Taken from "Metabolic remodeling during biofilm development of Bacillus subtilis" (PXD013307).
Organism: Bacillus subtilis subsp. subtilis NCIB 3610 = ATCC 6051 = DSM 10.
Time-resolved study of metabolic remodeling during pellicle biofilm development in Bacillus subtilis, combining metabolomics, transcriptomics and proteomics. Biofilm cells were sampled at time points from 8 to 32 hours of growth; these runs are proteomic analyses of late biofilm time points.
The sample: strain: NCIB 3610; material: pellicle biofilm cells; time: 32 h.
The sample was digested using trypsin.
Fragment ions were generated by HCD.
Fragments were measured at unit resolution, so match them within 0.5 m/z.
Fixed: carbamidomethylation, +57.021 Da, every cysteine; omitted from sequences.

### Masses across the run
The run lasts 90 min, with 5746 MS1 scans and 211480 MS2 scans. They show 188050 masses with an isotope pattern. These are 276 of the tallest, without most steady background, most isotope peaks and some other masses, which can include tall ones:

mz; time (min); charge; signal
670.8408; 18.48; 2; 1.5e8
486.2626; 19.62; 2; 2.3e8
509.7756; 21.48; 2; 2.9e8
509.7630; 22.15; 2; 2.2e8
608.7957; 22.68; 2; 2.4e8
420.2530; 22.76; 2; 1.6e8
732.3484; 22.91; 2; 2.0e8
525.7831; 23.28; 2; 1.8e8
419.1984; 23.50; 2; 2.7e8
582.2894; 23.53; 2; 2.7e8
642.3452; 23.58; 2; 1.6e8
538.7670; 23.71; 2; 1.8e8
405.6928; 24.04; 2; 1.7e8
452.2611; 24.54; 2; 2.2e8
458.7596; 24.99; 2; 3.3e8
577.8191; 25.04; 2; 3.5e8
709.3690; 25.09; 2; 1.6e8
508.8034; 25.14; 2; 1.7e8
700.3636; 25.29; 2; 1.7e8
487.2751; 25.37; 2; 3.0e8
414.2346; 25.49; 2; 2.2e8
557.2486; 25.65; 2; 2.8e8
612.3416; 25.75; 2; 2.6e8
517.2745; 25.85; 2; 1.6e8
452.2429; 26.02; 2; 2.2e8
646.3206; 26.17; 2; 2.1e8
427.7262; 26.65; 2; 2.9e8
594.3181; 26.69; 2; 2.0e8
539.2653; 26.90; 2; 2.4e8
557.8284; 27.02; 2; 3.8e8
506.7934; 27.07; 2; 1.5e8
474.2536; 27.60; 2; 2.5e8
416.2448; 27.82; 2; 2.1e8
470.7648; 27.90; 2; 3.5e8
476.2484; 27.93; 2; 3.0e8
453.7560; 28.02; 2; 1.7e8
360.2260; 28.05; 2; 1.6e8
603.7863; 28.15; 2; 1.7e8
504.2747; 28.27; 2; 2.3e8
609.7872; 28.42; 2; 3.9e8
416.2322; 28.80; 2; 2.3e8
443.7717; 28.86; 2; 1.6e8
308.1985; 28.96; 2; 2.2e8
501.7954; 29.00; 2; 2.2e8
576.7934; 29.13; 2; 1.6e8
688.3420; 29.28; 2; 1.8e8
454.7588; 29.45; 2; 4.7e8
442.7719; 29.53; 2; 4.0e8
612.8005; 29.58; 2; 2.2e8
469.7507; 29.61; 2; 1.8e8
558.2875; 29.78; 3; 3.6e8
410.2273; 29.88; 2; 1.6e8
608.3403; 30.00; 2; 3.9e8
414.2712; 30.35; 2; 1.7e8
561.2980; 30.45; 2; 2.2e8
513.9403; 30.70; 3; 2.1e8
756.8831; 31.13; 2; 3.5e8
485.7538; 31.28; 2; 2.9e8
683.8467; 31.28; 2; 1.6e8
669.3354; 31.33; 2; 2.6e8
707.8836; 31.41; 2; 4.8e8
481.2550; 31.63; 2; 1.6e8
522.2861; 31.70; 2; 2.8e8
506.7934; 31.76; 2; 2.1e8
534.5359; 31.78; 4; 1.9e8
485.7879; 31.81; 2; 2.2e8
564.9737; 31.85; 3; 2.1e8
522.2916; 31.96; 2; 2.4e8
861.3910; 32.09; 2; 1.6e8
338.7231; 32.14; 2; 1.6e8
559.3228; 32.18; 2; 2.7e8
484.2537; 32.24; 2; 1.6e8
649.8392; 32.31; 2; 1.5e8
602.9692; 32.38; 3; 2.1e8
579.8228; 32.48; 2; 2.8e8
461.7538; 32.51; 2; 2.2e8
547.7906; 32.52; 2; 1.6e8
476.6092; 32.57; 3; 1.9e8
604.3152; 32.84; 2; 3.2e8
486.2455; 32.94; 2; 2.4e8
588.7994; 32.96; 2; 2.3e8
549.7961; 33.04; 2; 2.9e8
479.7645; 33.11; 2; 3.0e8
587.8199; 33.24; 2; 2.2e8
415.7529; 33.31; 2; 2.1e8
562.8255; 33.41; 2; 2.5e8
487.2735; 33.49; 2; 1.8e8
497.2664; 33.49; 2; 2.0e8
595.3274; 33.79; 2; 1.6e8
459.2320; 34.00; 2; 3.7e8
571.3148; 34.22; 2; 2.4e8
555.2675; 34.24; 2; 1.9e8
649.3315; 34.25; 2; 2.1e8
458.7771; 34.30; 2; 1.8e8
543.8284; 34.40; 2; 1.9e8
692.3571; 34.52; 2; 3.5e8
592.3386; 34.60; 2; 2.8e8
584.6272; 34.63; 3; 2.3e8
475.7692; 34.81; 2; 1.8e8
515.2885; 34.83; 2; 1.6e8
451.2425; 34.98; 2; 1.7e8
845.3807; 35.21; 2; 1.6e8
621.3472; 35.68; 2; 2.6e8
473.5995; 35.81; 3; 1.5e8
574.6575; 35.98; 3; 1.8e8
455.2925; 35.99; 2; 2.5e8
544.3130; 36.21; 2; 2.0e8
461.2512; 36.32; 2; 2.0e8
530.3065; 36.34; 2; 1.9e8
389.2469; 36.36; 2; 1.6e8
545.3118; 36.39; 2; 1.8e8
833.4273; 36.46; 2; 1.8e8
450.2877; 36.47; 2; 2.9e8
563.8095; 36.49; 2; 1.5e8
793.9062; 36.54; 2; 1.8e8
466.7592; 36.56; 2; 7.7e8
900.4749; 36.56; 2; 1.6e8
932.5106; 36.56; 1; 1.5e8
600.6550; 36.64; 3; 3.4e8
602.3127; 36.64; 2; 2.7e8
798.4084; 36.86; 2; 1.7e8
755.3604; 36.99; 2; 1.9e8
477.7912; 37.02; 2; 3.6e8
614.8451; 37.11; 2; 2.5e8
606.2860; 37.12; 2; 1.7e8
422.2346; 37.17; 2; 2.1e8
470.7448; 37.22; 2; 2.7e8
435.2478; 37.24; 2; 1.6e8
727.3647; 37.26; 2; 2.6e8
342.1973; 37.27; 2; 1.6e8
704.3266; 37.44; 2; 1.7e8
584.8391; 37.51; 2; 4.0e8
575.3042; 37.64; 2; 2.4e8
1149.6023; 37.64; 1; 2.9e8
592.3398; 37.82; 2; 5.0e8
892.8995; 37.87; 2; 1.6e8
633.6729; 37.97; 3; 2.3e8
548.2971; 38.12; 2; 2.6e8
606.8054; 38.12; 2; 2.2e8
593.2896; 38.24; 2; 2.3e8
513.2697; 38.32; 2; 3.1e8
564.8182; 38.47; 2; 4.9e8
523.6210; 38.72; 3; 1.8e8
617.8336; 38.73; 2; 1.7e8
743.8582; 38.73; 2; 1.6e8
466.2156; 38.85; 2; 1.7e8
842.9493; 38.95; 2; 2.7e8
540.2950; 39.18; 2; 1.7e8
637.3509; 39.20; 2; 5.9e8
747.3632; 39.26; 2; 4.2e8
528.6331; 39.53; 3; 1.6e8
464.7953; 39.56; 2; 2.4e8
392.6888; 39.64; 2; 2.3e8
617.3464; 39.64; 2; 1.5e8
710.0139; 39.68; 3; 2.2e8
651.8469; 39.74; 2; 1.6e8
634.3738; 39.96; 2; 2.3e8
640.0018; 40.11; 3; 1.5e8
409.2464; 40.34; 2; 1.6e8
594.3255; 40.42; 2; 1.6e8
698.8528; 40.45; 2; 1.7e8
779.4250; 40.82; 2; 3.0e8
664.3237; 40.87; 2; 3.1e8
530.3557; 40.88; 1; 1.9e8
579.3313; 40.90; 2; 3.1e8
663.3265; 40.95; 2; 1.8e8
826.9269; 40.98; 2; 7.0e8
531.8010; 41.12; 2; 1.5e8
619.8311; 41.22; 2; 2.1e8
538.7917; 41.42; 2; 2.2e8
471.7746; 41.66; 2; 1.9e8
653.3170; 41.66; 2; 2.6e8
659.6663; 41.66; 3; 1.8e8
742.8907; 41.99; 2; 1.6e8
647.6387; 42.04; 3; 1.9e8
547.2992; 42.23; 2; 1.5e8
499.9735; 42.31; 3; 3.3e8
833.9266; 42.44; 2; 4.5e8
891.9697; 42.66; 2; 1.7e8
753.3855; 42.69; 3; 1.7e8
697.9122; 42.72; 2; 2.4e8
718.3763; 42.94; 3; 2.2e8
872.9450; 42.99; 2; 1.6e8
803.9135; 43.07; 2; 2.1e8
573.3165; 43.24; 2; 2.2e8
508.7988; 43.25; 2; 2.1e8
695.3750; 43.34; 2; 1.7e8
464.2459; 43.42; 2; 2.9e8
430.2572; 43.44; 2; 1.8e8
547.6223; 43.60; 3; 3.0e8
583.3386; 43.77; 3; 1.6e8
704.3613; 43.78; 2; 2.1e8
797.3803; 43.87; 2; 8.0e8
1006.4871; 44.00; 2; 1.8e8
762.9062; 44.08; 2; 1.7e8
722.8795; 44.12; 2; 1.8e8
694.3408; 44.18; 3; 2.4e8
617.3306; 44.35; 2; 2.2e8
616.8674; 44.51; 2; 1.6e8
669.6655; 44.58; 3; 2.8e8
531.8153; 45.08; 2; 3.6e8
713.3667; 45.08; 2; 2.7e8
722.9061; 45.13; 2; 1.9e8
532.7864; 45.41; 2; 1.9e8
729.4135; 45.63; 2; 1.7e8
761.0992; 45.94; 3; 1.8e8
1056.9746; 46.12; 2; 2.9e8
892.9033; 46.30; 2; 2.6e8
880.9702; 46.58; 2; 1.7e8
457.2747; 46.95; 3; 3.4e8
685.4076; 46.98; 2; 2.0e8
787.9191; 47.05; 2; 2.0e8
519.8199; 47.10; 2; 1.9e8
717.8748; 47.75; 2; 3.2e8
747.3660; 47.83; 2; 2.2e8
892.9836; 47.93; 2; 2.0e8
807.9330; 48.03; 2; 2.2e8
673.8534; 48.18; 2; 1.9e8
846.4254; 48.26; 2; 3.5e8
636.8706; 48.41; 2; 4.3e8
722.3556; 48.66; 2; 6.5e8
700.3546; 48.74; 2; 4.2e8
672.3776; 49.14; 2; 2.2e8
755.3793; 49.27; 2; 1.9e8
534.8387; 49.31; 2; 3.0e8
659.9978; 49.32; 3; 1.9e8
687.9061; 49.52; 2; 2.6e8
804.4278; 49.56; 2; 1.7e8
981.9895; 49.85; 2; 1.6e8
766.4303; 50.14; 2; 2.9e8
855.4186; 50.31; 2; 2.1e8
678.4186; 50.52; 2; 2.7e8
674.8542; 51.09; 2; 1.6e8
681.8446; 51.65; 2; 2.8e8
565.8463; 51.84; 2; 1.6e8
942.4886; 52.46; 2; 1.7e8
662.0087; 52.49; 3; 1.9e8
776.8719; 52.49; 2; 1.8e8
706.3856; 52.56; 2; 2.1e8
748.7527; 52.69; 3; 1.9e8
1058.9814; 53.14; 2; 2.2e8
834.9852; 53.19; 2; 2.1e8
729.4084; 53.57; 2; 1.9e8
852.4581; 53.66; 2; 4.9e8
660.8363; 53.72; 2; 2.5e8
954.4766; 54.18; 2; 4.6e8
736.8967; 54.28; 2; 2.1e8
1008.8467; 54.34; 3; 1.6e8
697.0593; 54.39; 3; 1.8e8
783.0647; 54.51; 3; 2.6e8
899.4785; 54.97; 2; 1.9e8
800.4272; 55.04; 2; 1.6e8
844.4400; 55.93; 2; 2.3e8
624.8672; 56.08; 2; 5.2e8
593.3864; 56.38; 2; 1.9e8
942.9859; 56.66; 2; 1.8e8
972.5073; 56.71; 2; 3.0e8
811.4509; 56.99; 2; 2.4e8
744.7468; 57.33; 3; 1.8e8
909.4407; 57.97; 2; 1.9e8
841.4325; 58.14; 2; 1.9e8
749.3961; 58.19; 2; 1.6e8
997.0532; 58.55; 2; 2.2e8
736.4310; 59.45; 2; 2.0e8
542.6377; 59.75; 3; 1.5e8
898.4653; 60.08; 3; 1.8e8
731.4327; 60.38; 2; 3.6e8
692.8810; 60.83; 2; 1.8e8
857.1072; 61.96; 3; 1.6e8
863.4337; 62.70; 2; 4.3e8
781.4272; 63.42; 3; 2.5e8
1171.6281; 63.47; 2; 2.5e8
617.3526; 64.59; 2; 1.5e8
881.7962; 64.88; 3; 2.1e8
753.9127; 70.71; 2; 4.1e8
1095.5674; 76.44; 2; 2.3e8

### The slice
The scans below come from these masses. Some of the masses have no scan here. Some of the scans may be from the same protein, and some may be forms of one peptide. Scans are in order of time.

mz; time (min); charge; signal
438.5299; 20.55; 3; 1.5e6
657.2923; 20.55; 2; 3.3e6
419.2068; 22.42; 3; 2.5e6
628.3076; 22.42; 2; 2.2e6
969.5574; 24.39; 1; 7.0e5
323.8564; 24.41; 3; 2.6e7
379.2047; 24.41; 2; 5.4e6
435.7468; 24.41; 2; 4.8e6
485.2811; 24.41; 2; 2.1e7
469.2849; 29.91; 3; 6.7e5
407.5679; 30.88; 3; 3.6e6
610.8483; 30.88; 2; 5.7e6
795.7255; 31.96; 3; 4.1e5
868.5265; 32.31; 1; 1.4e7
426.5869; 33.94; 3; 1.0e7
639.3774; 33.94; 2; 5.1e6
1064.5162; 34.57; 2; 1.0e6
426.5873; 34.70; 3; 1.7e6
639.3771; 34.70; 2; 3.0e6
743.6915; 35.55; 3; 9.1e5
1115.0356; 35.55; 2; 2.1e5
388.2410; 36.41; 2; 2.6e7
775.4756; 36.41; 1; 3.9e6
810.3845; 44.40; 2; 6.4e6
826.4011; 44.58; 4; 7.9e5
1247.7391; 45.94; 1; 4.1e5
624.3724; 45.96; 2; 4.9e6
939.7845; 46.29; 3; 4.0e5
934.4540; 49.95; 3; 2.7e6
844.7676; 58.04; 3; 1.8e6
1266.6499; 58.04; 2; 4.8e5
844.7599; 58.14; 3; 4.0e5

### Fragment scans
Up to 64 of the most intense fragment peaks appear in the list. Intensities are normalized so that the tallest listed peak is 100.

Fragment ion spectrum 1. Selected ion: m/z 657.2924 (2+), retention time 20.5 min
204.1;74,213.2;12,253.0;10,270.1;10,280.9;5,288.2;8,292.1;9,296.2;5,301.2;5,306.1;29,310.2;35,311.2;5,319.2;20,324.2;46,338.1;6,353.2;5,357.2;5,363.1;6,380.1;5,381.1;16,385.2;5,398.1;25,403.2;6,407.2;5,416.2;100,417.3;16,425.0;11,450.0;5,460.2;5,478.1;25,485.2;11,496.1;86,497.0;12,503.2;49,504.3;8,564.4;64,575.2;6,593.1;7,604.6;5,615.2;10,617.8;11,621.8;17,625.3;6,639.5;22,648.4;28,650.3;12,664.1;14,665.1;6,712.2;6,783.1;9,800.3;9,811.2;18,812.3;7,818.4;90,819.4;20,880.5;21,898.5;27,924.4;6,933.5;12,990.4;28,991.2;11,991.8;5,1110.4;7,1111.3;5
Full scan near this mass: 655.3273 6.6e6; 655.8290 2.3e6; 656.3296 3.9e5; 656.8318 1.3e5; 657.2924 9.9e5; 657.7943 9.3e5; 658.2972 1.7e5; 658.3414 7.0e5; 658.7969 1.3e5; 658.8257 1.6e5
Rank 1: ADHGDPAFSPDGK
Match confidence: confident
Not ruled out: none found
Source protein: Uncharacterized peptidase YuxL (yuxL, P39839)
Assignments: 204.1 y2, 319.2 y3, 416.2 y4, 503.2 y5, 650.3 y6, 818.4 y8, 933.5 y9, 990.4 y10, 564.4 y11²⁺, 621.8 y12²⁺, 324.2 b3, 381.1 b4, 496.1 b5, 664.1 b7, 811.2 b8, 301.2 y3-H2O, 398.1 y4-H2O, 485.2 y5-H2O, 800.3 y8-H2O, 306.1 b3-H2O, 363.1 b4-H2O, 478.1 b5-H2O, 575.2 b6-H2O, 296.2 a3, 353.2 a4, 648.4 parent-H2O²⁺, 417.3 y4 M+1, 497.0 b5 M+1, 504.3 y5 M+1, 665.1 b7 M+1, 812.3 b8 M+1, 819.4 y8 M+1, 991.2 y10 M+1

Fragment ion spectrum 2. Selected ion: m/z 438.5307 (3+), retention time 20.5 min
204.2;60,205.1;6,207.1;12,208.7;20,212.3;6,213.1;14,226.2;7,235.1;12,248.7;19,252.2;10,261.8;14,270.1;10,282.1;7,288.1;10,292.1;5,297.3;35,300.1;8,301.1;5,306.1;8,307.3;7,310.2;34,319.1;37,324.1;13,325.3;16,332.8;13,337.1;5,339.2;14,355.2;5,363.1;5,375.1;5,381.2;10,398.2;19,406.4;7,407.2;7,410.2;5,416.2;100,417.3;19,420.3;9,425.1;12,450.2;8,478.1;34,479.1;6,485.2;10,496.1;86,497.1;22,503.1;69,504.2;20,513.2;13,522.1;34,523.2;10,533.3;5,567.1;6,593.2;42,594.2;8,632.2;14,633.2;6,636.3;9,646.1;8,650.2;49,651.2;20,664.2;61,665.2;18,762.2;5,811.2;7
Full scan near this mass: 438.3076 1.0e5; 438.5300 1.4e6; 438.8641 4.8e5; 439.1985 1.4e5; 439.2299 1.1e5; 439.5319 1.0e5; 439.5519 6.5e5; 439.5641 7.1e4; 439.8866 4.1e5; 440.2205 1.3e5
Same neutral mass as scan 1, in a different charge state and at about the same time. Recurring here: that scan's b5, b7, b8, y2, y3, y4, y5 and y6.
Rank 1: ADHGDPAFSPDGK
Match confidence: confident
Not ruled out: none found
Source protein: Uncharacterized peptidase YuxL (yuxL, P39839)
Assignments: 204.2 y2, 319.1 y3, 416.2 y4, 208.7 y4²⁺, 503.1 y5, 252.2 y5²⁺, 650.2 y6, 324.1 b3, 381.2 b4, 496.1 b5, 248.7 b5²⁺, 593.2 b6, 297.3 b6²⁺, 664.2 b7, 332.8 b7²⁺, 811.2 b8, 398.2 y4-H2O, 485.2 y5-H2O, 632.2 y6-H2O, 306.1 b3-H2O, 363.1 b4-H2O, 478.1 b5-H2O, 288.1 b6-H2O²⁺, 417.3 y4 M+1, 479.1 b5-H2O M+1, 497.1 b5 M+1, 504.2 y5 M+1, 594.2 b6 M+1, 633.2 y6-H2O M+1, 651.2 y6 M+1, 665.2 b7 M+1

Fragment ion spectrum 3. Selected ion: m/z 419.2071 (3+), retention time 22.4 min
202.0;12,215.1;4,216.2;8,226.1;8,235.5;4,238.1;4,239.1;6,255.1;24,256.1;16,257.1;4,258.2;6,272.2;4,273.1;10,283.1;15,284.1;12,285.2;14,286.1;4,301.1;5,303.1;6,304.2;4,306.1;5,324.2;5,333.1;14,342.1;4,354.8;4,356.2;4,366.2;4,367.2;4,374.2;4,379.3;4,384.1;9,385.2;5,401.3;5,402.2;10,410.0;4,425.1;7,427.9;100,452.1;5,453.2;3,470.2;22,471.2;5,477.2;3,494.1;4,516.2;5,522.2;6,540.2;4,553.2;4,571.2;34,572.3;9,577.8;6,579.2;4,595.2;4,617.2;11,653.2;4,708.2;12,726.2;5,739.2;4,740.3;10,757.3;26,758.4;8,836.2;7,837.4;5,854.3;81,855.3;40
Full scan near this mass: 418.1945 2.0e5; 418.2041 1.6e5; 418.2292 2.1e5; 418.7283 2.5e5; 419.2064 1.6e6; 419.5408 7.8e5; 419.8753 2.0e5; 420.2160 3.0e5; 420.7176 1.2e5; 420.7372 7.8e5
Rank 1: TGGSVPWTHGEK
Match confidence: confident
Not ruled out: none found
Source protein: Uncharacterized peptidase YuxL (yuxL, P39839)
Assignments: 333.1 y3, 470.2 y4, 571.2 y5, 757.3 y6, 379.3 y6²⁺, 854.3 y7, 427.9 y7²⁺, 477.2 y8²⁺, 577.8 y11²⁺, 216.2 b3, 303.1 b4, 402.2 b5, 258.2 y2-H2O, 553.2 y5-H2O, 740.3 y6-NH3, 285.2 b4-H2O, 384.1 b5-H2O, 471.2 y4 M+1, 572.3 y5 M+1, 758.4 y6 M+1, 855.3 y7 M+1

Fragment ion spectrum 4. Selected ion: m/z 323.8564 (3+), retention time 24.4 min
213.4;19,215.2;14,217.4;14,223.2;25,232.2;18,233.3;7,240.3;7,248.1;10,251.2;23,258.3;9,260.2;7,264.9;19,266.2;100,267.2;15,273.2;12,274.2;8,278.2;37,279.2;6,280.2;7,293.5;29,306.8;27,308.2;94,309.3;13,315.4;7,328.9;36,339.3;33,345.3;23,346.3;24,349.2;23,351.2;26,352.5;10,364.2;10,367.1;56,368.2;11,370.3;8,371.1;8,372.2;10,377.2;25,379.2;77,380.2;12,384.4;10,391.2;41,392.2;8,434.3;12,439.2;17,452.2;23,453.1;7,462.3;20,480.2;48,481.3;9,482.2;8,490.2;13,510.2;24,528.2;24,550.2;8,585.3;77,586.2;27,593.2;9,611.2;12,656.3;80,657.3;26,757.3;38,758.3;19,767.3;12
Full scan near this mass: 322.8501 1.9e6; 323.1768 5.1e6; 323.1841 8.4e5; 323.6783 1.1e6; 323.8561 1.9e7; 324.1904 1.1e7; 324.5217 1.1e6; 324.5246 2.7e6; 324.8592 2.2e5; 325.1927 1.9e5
Rank 1: VLTAGHIMK
Match confidence: confident
Not ruled out: none found
Source protein: Glycine betaine transport ATP-binding protein OpuAA (opuAA, P46920)
Assignments: 278.2 y2, 391.2 y3, 528.2 y4, 585.3 y5, 656.3 y6, 328.9 y6²⁺, 757.3 y7, 379.2 y7²⁺, 260.2 y2-H2O, 370.3 y7-H2O²⁺, 392.2 y3 M+1, 586.2 y5 M+1, 657.3 y6 M+1, 758.3 y7 M+1

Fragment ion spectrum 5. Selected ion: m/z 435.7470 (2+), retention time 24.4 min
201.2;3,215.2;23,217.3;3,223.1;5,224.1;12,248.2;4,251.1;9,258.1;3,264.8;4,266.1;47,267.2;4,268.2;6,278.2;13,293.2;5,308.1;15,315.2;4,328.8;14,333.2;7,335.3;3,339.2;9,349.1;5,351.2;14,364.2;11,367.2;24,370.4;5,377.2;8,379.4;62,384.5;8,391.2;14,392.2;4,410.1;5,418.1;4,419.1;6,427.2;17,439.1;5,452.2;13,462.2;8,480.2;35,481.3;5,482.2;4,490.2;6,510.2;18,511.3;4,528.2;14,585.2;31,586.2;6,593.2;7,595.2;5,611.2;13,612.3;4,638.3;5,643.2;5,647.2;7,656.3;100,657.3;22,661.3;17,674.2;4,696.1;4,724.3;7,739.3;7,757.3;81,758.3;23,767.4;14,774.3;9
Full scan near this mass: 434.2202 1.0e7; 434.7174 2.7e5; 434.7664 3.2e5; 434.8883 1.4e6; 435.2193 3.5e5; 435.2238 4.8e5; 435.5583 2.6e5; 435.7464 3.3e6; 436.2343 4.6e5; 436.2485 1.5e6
Compared with scan 4, this peptide measures about 99.07 Da lighter. The two peak together, so the shorter may have broken off the longer in the ion source. Shared peaks include scan 4's y3, y4, y5, y6, y6²⁺, y7 and y7²⁺.
Rank 1: LTAGHIMK
Match confidence: confident
Not ruled out: none found
Source protein: Glycine betaine transport ATP-binding protein OpuAA (opuAA, P46920)
Assignments: 391.2 y3, 528.2 y4, 585.2 y5, 656.3 y6, 328.8 y6²⁺, 757.3 y7, 379.4 y7²⁺, 215.2 b2, 480.2 b5, 593.2 b6, 724.3 b7, 638.3 y6-H2O, 739.3 y7-H2O, 268.2 b3-H2O, 462.2 b5-H2O, 258.1 a3, 452.2 a5, 392.2 y3 M+1, 481.3 b5 M+1, 586.2 y5 M+1, 657.3 y6 M+1, 758.3 y7 M+1

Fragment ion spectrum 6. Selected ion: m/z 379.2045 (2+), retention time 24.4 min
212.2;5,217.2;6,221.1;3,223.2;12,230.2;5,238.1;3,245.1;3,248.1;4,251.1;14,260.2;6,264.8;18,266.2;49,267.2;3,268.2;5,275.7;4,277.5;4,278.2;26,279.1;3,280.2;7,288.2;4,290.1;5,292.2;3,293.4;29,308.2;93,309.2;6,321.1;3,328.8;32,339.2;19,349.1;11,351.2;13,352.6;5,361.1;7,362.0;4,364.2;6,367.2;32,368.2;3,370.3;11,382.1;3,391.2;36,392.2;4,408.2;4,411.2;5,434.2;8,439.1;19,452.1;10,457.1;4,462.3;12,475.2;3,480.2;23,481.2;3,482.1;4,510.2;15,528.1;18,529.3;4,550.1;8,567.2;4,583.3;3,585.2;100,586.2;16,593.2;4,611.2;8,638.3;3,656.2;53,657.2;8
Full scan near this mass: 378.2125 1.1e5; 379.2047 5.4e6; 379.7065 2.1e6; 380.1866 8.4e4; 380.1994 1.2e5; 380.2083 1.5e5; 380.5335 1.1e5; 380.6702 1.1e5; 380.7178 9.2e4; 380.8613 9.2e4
Relative to scan 5, the neutral mass is about 113.09 Da lighter. The two peak together, so the shorter may have broken off the longer in the ion source. The peaks in common include scan 5's y3, y4, y5, y6 and y6²⁺. Moved by the same mass: scan 5's b5 to 367.2 (b4 here), b6 to 480.2 (b5 here), b7 to 611.2 (b6 here).
Rank 1: TAGHIMK
Match confidence: confident
Not ruled out: none found
Source protein: Glycine betaine transport ATP-binding protein OpuAA (opuAA, P46920)
Assignments: 278.2 y2, 391.2 y3, 528.1 y4, 264.8 y4²⁺, 585.2 y5, 293.4 y5²⁺, 656.2 y6, 328.8 y6²⁺, 367.2 b4, 480.2 b5, 611.2 b6, 510.2 y4-H2O, 349.1 b4-H2O, 593.2 b6-H2O, 370.3 parent-H2O²⁺, 368.2 b4 M+1, 392.2 y3 M+1, 481.2 b5 M+1, 529.3 y4 M+1, 586.2 y5 M+1, 657.2 y6 M+1

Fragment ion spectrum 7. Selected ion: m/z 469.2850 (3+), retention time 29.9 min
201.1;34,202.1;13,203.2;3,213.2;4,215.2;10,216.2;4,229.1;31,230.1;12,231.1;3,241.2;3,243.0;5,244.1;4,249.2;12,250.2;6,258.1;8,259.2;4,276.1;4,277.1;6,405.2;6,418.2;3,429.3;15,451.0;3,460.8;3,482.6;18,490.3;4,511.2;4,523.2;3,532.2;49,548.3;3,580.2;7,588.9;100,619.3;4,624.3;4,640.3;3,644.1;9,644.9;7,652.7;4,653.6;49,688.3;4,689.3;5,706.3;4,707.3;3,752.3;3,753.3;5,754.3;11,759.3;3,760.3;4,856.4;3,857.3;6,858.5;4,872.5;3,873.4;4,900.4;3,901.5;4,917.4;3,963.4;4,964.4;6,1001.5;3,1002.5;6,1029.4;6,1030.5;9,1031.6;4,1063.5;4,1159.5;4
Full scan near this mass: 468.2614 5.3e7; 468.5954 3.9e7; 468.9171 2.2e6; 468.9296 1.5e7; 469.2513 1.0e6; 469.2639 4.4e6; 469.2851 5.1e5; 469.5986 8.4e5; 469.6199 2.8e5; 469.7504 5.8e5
Rank 1: unknown

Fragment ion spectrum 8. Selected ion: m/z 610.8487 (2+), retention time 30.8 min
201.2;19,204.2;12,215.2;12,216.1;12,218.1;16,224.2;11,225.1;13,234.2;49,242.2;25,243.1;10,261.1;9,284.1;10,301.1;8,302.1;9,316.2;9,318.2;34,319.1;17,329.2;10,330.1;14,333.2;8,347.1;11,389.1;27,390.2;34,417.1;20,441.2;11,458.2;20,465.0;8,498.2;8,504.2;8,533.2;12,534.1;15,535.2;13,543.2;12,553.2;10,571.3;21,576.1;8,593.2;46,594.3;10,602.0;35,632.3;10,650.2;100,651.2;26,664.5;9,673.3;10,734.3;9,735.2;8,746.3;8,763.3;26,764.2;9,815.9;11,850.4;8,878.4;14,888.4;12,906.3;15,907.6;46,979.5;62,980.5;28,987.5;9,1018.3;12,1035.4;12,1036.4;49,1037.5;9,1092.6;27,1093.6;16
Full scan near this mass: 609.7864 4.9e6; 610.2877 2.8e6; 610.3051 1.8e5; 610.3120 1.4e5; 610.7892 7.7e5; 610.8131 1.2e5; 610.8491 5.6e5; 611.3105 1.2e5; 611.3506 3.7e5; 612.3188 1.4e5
Rank 1: KLTDIPYGVSK
Match confidence: confident
Not ruled out: none found
Source protein: Uncharacterized peptidase YuxL (yuxL, P39839)
Assignments: 234.2 y2, 333.2 y3, 390.2 y4, 553.2 y5, 650.2 y6, 763.3 y7, 878.4 y8, 979.5 y9, 1092.6 y10, 242.2 b2, 458.2 b4, 571.3 b5, 888.4 b8, 987.5 b9, 216.1 y2-H2O, 316.2 y3-NH3, 632.3 y6-H2O, 224.2 b2-H2O, 225.1 b2-NH3, 441.2 b4-NH3, 602.0 parent-H2O²⁺, 651.2 y6 M+1, 764.2 y7 M+1, 980.5 y9 M+1, 1093.6 y10 M+1

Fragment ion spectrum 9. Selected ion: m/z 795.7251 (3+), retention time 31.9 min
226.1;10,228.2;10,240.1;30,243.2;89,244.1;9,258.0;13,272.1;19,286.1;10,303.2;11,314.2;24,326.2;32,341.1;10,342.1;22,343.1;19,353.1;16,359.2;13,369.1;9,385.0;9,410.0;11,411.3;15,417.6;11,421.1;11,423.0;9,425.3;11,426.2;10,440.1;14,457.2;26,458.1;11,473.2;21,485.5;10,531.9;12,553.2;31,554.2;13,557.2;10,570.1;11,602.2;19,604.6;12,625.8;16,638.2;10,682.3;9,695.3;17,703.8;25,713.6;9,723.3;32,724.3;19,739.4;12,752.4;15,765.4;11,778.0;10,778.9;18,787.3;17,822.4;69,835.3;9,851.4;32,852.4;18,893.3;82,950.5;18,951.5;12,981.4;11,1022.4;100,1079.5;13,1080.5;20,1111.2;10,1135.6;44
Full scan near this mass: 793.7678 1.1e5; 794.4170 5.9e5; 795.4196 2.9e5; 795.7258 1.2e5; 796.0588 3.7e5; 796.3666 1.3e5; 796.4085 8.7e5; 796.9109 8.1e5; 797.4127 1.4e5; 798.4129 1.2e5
Rank 1: EKTEQDSYEPVEVQGLSYKR
Match confidence: confident
Not ruled out: none found
Source protein: Uncharacterized peptidase YuxL (yuxL, P39839)
Assignments: 303.2 y2, 553.2 y4, 723.3 y6, 851.4 y7, 950.5 y8, 1079.5 y9, 638.2 y11²⁺, 258.0 b2, 359.2 b3, 981.4 b8, 604.6 b10²⁺, 286.1 y2-NH3, 240.1 b2-H2O, 341.1 b3-H2O, 342.1 b3-NH3, 554.2 y4 M+1, 724.3 y6 M+1, 852.4 y7 M+1, 951.5 y8 M+1

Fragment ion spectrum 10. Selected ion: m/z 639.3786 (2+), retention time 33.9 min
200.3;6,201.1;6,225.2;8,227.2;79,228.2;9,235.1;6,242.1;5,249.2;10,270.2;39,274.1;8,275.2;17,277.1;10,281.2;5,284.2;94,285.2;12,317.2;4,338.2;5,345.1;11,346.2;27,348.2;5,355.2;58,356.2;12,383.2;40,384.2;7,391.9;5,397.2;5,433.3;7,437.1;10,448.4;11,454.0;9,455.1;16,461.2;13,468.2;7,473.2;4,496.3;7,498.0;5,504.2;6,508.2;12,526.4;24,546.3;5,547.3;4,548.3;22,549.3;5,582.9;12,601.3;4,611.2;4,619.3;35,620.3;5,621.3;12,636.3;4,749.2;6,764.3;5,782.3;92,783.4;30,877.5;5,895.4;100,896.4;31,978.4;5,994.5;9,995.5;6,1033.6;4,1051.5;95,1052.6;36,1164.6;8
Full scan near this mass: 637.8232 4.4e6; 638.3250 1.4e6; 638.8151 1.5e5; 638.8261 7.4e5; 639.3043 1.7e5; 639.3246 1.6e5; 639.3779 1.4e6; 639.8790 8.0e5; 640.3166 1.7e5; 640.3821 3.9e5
Rank 1: LLGVIYASDAKK
Match confidence: confident
Not ruled out: none found
Source protein: Glycine betaine transport ATP-binding protein OpuAA (opuAA, P46920)
Assignments: 275.2 y2, 346.2 y3, 461.2 y4, 548.3 y5, 619.3 y6, 782.3 y7, 895.4 y8, 448.4 y8²⁺, 994.5 y9, 498.0 y9²⁺, 1051.5 y10, 526.4 y10²⁺, 1164.6 y11, 582.9 y11²⁺, 227.2 b2, 284.2 b3, 383.2 b4, 496.3 b5, 601.3 y6-H2O, 764.3 y7-H2O, 877.5 y8-H2O, 1033.6 y10-H2O, 355.2 a4, 468.2 a5, 384.2 b4 M+1, 549.3 y5 M+1, 620.3 y6 M+1, 783.4 y7 M+1, 896.4 y8 M+1, 995.5 y9 M+1, 1052.6 y10 M+1

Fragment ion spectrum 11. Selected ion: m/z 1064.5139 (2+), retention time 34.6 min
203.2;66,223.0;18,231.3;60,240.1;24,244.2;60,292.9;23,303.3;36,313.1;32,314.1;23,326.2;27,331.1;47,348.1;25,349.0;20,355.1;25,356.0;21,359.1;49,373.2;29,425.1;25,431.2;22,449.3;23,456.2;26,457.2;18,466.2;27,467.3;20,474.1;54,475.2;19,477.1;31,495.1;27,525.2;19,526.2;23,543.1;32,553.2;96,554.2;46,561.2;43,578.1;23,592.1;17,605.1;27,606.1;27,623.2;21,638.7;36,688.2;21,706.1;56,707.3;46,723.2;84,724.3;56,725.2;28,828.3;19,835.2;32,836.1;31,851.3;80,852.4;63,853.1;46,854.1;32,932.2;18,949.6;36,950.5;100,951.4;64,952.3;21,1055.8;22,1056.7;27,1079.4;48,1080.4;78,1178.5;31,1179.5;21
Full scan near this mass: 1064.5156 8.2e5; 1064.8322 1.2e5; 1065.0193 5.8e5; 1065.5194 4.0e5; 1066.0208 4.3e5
Relative to scan 9, this peptide measures about 257.14 Da lighter. Shared peaks include scan 9's y2, y4, y6, y7, y8, y9 and y11²⁺.
Rank 1: TEQDSYEPVEVQGLSYKR
Match confidence: confident
Not ruled out: none found
Source protein: Uncharacterized peptidase YuxL (yuxL, P39839)
Assignments: 303.3 y2, 466.2 y3, 553.2 y4, 723.2 y6, 851.3 y7, 950.5 y8, 1079.4 y9, 638.7 y11²⁺, 949.6 y16²⁺, 359.1 b3, 474.1 b4, 561.2 b5, 853.1 b7, 456.2 b4-H2O, 543.1 b5-H2O, 706.1 b6-H2O, 835.2 b7-H2O, 932.2 b8-H2O, 203.2 a2, 331.1 a3, 1178.5 y10 or b10, 475.2 b4 M+1, 554.2 y4 M+1, 854.1 b7 M+1, 951.4 y8 M+1

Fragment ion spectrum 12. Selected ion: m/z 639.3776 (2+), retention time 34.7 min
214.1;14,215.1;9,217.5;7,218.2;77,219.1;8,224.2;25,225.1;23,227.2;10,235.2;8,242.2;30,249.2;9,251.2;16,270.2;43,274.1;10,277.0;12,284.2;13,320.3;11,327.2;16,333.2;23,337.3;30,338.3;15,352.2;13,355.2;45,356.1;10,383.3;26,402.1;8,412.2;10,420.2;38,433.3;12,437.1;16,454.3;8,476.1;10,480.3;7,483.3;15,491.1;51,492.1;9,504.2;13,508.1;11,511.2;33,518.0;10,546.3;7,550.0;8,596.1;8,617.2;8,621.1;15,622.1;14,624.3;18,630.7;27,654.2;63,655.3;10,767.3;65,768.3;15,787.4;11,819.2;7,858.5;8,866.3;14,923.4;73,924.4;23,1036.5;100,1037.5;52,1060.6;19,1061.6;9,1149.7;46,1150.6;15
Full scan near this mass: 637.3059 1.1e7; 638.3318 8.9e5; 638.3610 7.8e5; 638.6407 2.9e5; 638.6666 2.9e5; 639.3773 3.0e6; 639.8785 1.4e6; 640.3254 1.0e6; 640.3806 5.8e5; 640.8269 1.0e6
Rank 1: KLLGVIYASDAK
Match confidence: confident
Not ruled out: none found
Source protein: Glycine betaine transport ATP-binding protein OpuAA (opuAA, P46920)
Assignments: 218.2 y2, 333.2 y3, 420.2 y4, 491.1 y5, 654.2 y6, 767.3 y7, 866.3 y8, 923.4 y9, 1036.5 y10, 1149.7 y11, 242.2 b2, 355.2 b3, 412.2 b4, 511.2 b5, 624.3 b6, 787.4 b7, 858.5 b8, 1060.6 b10, 402.1 y4-H2O, 224.2 b2-H2O, 337.3 b3-H2O, 214.1 a2, 327.2 a3, 483.3 a5, 356.1 b3 M+1, 492.1 y5 M+1, 655.3 y6 M+1, 768.3 y7 M+1, 924.4 y9 M+1, 1037.5 y10 M+1, 1061.6 b10 M+1, 1150.6 y11 M+1

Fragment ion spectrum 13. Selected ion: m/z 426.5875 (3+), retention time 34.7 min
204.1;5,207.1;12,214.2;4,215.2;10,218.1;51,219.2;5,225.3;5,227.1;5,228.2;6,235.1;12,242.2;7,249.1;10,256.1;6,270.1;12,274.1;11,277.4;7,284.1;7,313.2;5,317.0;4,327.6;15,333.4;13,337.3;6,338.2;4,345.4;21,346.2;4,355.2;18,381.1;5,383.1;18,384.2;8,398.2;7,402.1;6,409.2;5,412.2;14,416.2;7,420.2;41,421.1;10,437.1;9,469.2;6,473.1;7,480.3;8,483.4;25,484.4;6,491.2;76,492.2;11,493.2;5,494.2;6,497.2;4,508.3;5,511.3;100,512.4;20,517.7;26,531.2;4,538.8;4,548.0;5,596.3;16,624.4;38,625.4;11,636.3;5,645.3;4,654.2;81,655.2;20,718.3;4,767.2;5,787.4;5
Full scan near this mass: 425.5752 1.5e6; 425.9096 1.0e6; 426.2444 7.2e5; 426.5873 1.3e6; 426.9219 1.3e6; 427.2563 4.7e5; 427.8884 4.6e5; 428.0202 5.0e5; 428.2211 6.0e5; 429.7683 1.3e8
The same neutral mass as scan 12, at another charge and at about the same time. Recurring here: that scan's b4, b5, b6, b7, y2, y4, y5 and y6.
Rank 1: KLLGVIYASDAK
Match confidence: confident
Not ruled out: none found
Source protein: Glycine betaine transport ATP-binding protein OpuAA (opuAA, P46920)
Assignments: 218.1 y2, 420.2 y4, 491.2 y5, 654.2 y6, 327.6 y6²⁺, 242.2 b2, 355.2 b3, 412.2 b4, 207.1 b4²⁺, 511.3 b5, 624.4 b6, 787.4 b7, 402.1 y4-H2O, 636.3 y6-H2O, 214.2 a2, 421.1 y4 M+1, 492.2 y5 M+1, 512.4 b5 M+1, 625.4 b6 M+1, 655.2 y6 M+1

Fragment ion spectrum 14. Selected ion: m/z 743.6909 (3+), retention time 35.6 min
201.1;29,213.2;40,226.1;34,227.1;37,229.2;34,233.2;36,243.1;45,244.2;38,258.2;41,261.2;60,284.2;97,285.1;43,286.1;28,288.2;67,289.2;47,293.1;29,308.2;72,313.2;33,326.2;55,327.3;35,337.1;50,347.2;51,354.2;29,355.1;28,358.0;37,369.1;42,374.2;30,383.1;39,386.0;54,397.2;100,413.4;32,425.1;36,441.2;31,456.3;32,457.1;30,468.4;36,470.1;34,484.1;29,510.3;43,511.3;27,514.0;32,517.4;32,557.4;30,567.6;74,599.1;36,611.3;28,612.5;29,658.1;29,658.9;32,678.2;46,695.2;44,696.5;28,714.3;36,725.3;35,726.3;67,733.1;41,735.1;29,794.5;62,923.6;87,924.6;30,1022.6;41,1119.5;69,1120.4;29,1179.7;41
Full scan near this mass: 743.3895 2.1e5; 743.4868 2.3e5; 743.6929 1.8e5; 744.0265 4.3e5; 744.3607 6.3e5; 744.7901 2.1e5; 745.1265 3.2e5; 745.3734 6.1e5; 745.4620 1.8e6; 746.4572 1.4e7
Relative to scan 9, this peptide measures about 156.10 Da lighter. Recurring here: that scan's b2. Shifted by that mass: that scan's y4 to 397.2 (y3 here), y8 to 794.5 (y7 here), y9 to 923.6 (y8 here).
Rank 1: EKTEQDSYEPVEVQGLSYK
Match confidence: confident
Not ruled out: none found
Source protein: Uncharacterized peptidase YuxL (yuxL, P39839)
Assignments: 397.2 y3, 510.3 y4, 794.5 y7, 923.6 y8, 1022.6 y9, 1119.5 y10, 258.2 b2, 924.6 y8 M+1, 1120.4 y10 M+1

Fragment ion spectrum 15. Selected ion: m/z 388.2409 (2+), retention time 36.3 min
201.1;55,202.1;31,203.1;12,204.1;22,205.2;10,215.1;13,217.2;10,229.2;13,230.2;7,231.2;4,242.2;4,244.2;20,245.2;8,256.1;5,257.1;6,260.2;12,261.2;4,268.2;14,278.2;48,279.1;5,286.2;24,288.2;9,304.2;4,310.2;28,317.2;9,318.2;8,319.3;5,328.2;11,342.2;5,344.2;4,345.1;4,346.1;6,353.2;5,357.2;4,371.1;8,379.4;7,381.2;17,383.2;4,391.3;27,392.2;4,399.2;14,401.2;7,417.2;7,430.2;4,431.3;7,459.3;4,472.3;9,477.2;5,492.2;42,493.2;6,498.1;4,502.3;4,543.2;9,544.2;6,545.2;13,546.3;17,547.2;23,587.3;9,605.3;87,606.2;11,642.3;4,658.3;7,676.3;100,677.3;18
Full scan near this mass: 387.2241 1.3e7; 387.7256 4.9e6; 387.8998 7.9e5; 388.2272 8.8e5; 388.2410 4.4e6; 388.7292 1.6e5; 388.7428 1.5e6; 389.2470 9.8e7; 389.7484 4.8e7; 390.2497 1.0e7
Rank 1: VALTLMK
Match confidence: fairly confident
Not ruled out: none found
Source protein: Glycine betaine transport ATP-binding protein OpuAA (opuAA, P46920)
Assignments: 278.2 y2, 391.3 y3, 492.2 y4, 605.3 y5, 676.3 y6, 587.3 y5-H2O, 658.3 y6-H2O, 256.1 a3, 357.2 a4, 392.2 y3 M+1, 493.2 y4 M+1, 606.2 y5 M+1, 677.3 y6 M+1

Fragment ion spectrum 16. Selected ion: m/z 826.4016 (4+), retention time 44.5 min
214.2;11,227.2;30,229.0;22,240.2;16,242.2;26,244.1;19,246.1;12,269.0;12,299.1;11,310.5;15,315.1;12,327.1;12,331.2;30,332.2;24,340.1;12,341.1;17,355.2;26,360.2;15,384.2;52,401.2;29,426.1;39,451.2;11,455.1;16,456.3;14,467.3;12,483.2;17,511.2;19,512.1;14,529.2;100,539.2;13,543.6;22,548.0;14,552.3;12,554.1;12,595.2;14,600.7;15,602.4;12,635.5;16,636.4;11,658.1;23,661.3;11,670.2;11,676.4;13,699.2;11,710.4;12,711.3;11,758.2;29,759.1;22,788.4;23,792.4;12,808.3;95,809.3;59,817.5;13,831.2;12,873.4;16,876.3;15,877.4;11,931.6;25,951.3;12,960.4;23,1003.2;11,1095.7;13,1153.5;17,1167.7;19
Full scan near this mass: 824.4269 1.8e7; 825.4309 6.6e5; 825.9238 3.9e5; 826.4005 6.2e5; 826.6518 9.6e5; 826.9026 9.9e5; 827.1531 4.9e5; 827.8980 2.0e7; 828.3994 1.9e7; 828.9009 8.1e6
Rank 1: GALIGALAGNNEYINAEGTNEQTQDPSAQEVK
Match confidence: tentative
Not ruled out: none found
Source protein: Glycine betaine transport ATP-binding protein OpuAA (opuAA, P46920), if the peptide is right
Assignments: 246.1 y2, 661.3 y6, 331.2 y6²⁺, 758.2 y7, 873.4 y8, 355.2 b4, 483.2 b6, 229.0 y2-NH3, 384.2 a5, 242.2 b3 or b6²⁺

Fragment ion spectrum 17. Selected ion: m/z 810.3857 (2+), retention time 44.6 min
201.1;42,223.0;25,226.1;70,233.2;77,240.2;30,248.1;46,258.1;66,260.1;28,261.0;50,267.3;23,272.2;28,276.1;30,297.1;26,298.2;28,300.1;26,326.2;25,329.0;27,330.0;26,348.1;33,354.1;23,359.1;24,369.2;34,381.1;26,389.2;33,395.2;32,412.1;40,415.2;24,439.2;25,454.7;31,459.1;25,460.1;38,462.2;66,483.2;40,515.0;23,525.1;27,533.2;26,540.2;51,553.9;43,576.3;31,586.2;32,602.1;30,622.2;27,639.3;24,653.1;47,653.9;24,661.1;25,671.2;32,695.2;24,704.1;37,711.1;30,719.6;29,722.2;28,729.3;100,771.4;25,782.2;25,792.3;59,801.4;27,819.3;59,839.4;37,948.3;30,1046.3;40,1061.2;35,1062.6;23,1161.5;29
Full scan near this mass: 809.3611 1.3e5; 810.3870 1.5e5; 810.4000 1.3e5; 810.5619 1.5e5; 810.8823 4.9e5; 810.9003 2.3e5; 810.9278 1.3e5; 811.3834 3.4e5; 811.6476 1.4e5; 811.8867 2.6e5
Rank 1: DSYTSNIWIYETK
Match confidence: fairly confident
Not ruled out: none found
Source protein: Uncharacterized peptidase YuxL (yuxL, P39839)
Assignments: 248.1 y2, 540.2 y4, 653.1 y5, 839.4 y6, 359.1 y3-H2O, 348.1 b3-H2O, 439.2 a4, 801.4 parent-H2O²⁺

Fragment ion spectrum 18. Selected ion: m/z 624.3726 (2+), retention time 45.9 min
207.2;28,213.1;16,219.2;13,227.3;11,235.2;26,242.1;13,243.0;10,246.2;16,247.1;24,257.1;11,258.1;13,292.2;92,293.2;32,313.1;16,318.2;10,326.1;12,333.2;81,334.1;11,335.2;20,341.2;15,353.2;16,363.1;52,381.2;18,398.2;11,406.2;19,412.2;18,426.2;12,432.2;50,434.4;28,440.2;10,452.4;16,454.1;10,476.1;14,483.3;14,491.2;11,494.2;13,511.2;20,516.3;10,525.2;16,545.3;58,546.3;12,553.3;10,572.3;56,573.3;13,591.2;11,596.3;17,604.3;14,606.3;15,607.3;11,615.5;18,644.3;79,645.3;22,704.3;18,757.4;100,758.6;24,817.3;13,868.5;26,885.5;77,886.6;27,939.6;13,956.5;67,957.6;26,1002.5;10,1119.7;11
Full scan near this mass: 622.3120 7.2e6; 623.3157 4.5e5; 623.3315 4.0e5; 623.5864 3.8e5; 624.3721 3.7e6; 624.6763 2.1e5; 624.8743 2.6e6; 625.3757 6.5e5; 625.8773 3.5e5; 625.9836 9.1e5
Rank 1: GAYAQLVLVSVK
Match confidence: confident
Not ruled out: none found
Source protein: Uncharacterized peptidase YuxL (yuxL, P39839)
Assignments: 246.2 y2, 333.2 y3, 432.2 y4, 545.3 y5, 644.3 y6, 757.4 y7, 885.5 y8, 956.5 y9, 1119.7 y10, 292.2 b3, 363.1 b4, 491.2 b5, 604.3 b6, 1002.5 b10, 868.5 y8-NH3, 939.6 y9-NH3, 335.2 a4, 615.5 parent-H2O²⁺, 546.3 y5 M+1, 645.3 y6 M+1, 758.6 y7 M+1, 886.6 y8 M+1, 957.6 y9 M+1

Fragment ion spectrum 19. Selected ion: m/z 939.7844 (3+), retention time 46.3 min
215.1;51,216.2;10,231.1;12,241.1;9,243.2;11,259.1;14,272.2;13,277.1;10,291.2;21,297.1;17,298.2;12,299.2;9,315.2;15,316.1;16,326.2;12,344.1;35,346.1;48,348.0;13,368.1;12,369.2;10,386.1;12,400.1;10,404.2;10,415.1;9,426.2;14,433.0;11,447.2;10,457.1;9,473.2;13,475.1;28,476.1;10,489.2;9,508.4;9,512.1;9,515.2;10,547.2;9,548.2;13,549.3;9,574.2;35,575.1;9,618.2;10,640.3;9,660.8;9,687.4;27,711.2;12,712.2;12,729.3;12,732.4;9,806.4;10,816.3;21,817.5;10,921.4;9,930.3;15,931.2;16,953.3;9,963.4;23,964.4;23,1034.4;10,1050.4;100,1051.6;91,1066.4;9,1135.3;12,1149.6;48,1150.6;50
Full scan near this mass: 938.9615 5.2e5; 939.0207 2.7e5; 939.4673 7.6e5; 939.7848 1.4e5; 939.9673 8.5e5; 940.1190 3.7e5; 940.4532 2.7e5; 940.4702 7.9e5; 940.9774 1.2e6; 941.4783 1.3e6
Rank 1: TLAFISDREGDAAQLYIM(ox)STEGGEAR
Match confidence: fairly confident
Not ruled out: none found
Source protein: Uncharacterized peptidase YuxL (yuxL, P39839)
Assignments: 489.2 y5, 618.2 y6, 806.4 y8, 953.3 y9, 1066.4 y10, 215.1 b2, 1050.4 b19²⁺, 415.1 y4-NH3 or b4-H2O, 729.3 y20³⁺ or b14-H2O²⁺

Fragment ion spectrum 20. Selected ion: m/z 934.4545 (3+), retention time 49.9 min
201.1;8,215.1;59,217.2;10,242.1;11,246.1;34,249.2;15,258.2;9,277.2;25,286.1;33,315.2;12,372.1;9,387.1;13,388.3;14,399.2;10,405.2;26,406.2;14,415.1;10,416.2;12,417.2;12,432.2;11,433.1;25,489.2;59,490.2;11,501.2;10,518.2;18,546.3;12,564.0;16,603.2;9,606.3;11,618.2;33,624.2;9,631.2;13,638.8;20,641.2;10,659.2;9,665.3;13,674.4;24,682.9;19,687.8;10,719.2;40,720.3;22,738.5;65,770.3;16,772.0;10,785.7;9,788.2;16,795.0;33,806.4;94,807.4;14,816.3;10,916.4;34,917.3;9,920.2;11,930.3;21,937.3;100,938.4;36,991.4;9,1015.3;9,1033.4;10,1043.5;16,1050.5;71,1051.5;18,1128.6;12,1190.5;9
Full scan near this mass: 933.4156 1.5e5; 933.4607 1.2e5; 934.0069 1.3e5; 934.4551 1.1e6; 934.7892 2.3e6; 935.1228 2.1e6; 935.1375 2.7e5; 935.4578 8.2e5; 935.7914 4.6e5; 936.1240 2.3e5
Against scan 19, the neutral mass is about 15.99 Da lighter. Shared peaks include scan 19's b2, y5, y6 and y8. Moved by the same mass: scan 19's y9 to 937.3, y10 to 1050.5.
Rank 1: TLAFISDREGDAAQLYIMSTEGGEAR
Match confidence: confident
Not ruled out: none found
Source protein: Uncharacterized peptidase YuxL (yuxL, P39839)
Assignments: 246.1 y2, 432.2 y4, 489.2 y5, 618.2 y6, 719.2 y7, 806.4 y8, 937.3 y9, 1050.5 y10, 1128.6 y21²⁺, 215.1 b2, 286.1 b3, 433.1 b4, 546.3 b5, 603.2 b11²⁺, 638.8 b12²⁺, 674.4 b13²⁺, 738.5 b14²⁺, 795.0 b15²⁺, 665.3 b13-H2O²⁺, 258.2 a3, 405.2 a4, 518.2 a5, 415.1 y4-NH3 or b4-H2O, 490.2 y5 M+1, 720.3 y7 M+1, 807.4 y8 M+1, 938.4 y9 M+1, 1051.5 y10 M+1

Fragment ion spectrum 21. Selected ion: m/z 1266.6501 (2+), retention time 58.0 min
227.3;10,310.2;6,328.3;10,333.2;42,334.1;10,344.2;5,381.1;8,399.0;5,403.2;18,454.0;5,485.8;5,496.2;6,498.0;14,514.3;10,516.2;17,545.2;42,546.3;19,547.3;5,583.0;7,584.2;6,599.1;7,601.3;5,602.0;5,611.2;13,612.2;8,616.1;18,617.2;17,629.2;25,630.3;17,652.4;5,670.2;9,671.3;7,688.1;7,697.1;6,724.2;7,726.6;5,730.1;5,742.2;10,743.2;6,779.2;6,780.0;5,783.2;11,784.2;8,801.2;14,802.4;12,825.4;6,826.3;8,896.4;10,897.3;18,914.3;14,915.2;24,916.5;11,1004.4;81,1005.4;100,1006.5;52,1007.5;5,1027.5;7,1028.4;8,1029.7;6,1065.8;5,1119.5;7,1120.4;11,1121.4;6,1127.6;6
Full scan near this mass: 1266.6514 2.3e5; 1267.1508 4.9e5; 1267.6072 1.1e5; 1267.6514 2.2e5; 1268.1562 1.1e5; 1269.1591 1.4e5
Rank 1: LITADDITAIVSVTDPQYAPDGTR
Match confidence: confident
Not ruled out: none found
Source protein: Uncharacterized peptidase YuxL (yuxL, P39839)
Assignments: 333.2 y3, 545.2 y5, 616.1 y6, 779.2 y7, 1004.4 y9, 1119.5 y10, 227.3 b2, 328.3 b3, 514.3 b5, 629.2 b6, 914.3 b9, 1027.5 b10, 599.1 y6-NH3, 310.2 b3-H2O, 381.1 b4-H2O, 496.2 b5-H2O, 611.2 b6-H2O, 724.2 b7-H2O, 825.4 b8-H2O, 826.3 b8-NH3, 896.4 b9-H2O, 601.3 a6, 546.3 y5 M+1

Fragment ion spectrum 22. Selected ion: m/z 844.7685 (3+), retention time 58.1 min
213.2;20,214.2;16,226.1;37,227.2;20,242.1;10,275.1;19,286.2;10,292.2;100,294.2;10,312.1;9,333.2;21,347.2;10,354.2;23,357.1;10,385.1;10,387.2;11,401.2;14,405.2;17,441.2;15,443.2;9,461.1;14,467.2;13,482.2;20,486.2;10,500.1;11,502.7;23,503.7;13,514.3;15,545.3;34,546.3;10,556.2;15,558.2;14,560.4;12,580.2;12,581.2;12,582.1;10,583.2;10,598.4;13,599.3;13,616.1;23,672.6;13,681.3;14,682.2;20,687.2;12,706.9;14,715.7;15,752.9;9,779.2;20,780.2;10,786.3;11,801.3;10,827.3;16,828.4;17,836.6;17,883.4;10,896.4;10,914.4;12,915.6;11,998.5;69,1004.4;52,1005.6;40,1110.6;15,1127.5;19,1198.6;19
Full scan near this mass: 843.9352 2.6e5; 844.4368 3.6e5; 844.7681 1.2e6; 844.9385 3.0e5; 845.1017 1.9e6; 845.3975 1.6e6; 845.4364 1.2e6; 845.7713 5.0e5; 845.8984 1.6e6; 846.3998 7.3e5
The same neutral mass as scan 21, at another charge and at about the same time. Recurring here: scan 21's b5, b9, y3, y5, y7 and y9.
Rank 1: LITADDITAIVSVTDPQYAPDGTR
Match confidence: fairly confident
Not ruled out: none found
Source protein: Uncharacterized peptidase YuxL (yuxL, P39839)
Assignments: 333.2 y3, 545.3 y5, 779.2 y7, 1004.4 y9, 502.7 y9²⁺, 560.4 y10²⁺, 514.3 b5, 914.4 b9, 486.2 a5, 896.4 y17²⁺ or b9-H2O, 546.3 y5 M+1, 780.2 y7 M+1

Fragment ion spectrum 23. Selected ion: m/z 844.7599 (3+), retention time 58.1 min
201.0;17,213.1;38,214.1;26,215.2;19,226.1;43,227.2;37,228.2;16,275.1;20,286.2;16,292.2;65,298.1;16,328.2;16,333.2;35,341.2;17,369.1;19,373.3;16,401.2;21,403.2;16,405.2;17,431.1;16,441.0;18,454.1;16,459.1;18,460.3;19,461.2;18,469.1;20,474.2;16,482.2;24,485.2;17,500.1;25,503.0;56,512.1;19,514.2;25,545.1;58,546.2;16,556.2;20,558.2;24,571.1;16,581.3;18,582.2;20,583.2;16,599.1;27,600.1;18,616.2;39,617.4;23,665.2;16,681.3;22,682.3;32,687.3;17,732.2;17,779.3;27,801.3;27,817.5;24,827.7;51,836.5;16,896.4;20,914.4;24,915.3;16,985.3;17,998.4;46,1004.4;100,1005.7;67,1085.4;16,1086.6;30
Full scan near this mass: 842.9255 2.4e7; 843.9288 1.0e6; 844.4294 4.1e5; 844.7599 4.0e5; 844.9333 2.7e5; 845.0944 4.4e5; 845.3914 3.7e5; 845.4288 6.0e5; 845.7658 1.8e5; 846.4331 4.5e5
The same precursor as scan 22 and at about the same time. The peaks in common include that scan's b5, b9, y3, y5, y7, y9 and y9²⁺.
Rank 1: LITADDITAIVSVTDPQYAPDGTR
Match confidence: fairly confident
Not ruled out: none found
Source protein: Uncharacterized peptidase YuxL (yuxL, P39839)
Assignments: 333.2 y3, 545.1 y5, 616.2 y6, 779.3 y7, 1004.4 y9, 503.0 y9²⁺, 328.2 b3, 514.2 b5, 914.4 b9, 431.1 y4-NH3, 896.4 b9-H2O or y17²⁺, 546.2 y5 M+1, 915.3 b9 M+1

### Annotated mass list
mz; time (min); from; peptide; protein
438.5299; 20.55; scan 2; ADHGDPAFSPDGK; yuxL
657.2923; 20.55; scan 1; ADHGDPAFSPDGK; yuxL
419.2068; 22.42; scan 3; TGGSVPWTHGEK; yuxL
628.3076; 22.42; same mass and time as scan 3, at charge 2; TGGSVPWTHGEK; yuxL
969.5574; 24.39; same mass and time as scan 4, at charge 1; VLTAGHIMK; opuAA
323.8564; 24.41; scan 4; VLTAGHIMK; opuAA
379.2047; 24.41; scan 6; TAGHIMK; opuAA
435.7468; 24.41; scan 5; LTAGHIMK; opuAA
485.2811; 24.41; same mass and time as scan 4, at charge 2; VLTAGHIMK; opuAA
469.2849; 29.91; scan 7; unlabelled; -
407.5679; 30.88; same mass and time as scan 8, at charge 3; KLTDIPYGVSK; yuxL
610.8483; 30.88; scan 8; KLTDIPYGVSK; yuxL
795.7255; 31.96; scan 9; EKTEQDSYEPVEVQGLSYKR; yuxL
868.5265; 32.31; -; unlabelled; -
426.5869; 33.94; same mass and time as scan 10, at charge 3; LLGVIYASDAKK; opuAA
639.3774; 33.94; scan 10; LLGVIYASDAKK; opuAA
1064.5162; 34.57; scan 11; TEQDSYEPVEVQGLSYKR; yuxL
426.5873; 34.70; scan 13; KLLGVIYASDAK; opuAA
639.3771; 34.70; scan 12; KLLGVIYASDAK; opuAA
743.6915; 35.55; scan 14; EKTEQDSYEPVEVQGLSYK; yuxL
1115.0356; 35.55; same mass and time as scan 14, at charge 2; EKTEQDSYEPVEVQGLSYK; yuxL
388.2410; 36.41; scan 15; VALTLMK; opuAA
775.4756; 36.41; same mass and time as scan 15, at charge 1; VALTLMK; opuAA
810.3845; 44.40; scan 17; DSYTSNIWIYETK; yuxL
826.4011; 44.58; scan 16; GALIGALAGNNEYINAEGTNEQTQDPSAQEVK (uncertain); opuAA, if the peptide is right
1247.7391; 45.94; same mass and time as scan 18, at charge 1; GAYAQLVLVSVK; yuxL
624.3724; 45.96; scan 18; GAYAQLVLVSVK; yuxL
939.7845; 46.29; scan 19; TLAFISDREGDAAQLYIM(ox)STEGGEAR; yuxL
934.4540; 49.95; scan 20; TLAFISDREGDAAQLYIMSTEGGEAR; yuxL
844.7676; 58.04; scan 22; LITADDITAIVSVTDPQYAPDGTR; yuxL
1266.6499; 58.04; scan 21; LITADDITAIVSVTDPQYAPDGTR; yuxL
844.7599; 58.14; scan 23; LITADDITAIVSVTDPQYAPDGTR; yuxL

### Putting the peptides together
- Scans 1, 2, 3, 8, 9, 11, 14, 17, 18, 19, 20, 21, 22 and 23: 10 peptides of Uncharacterized peptidase YuxL (yuxL, P39839). These scans cover residues 4-27, 40-64, 77-113, 139-158, 166-177 and 189-201 of its 657 residues.
- Scans 4, 5, 6, 10, 12, 13 and 15: 6 peptides of Glycine betaine transport ATP-binding protein OpuAA (opuAA, P46920). These scans cover residues 278-286, 299-305 and 320-332 of its 418 residues. Scan 16 may belong here too.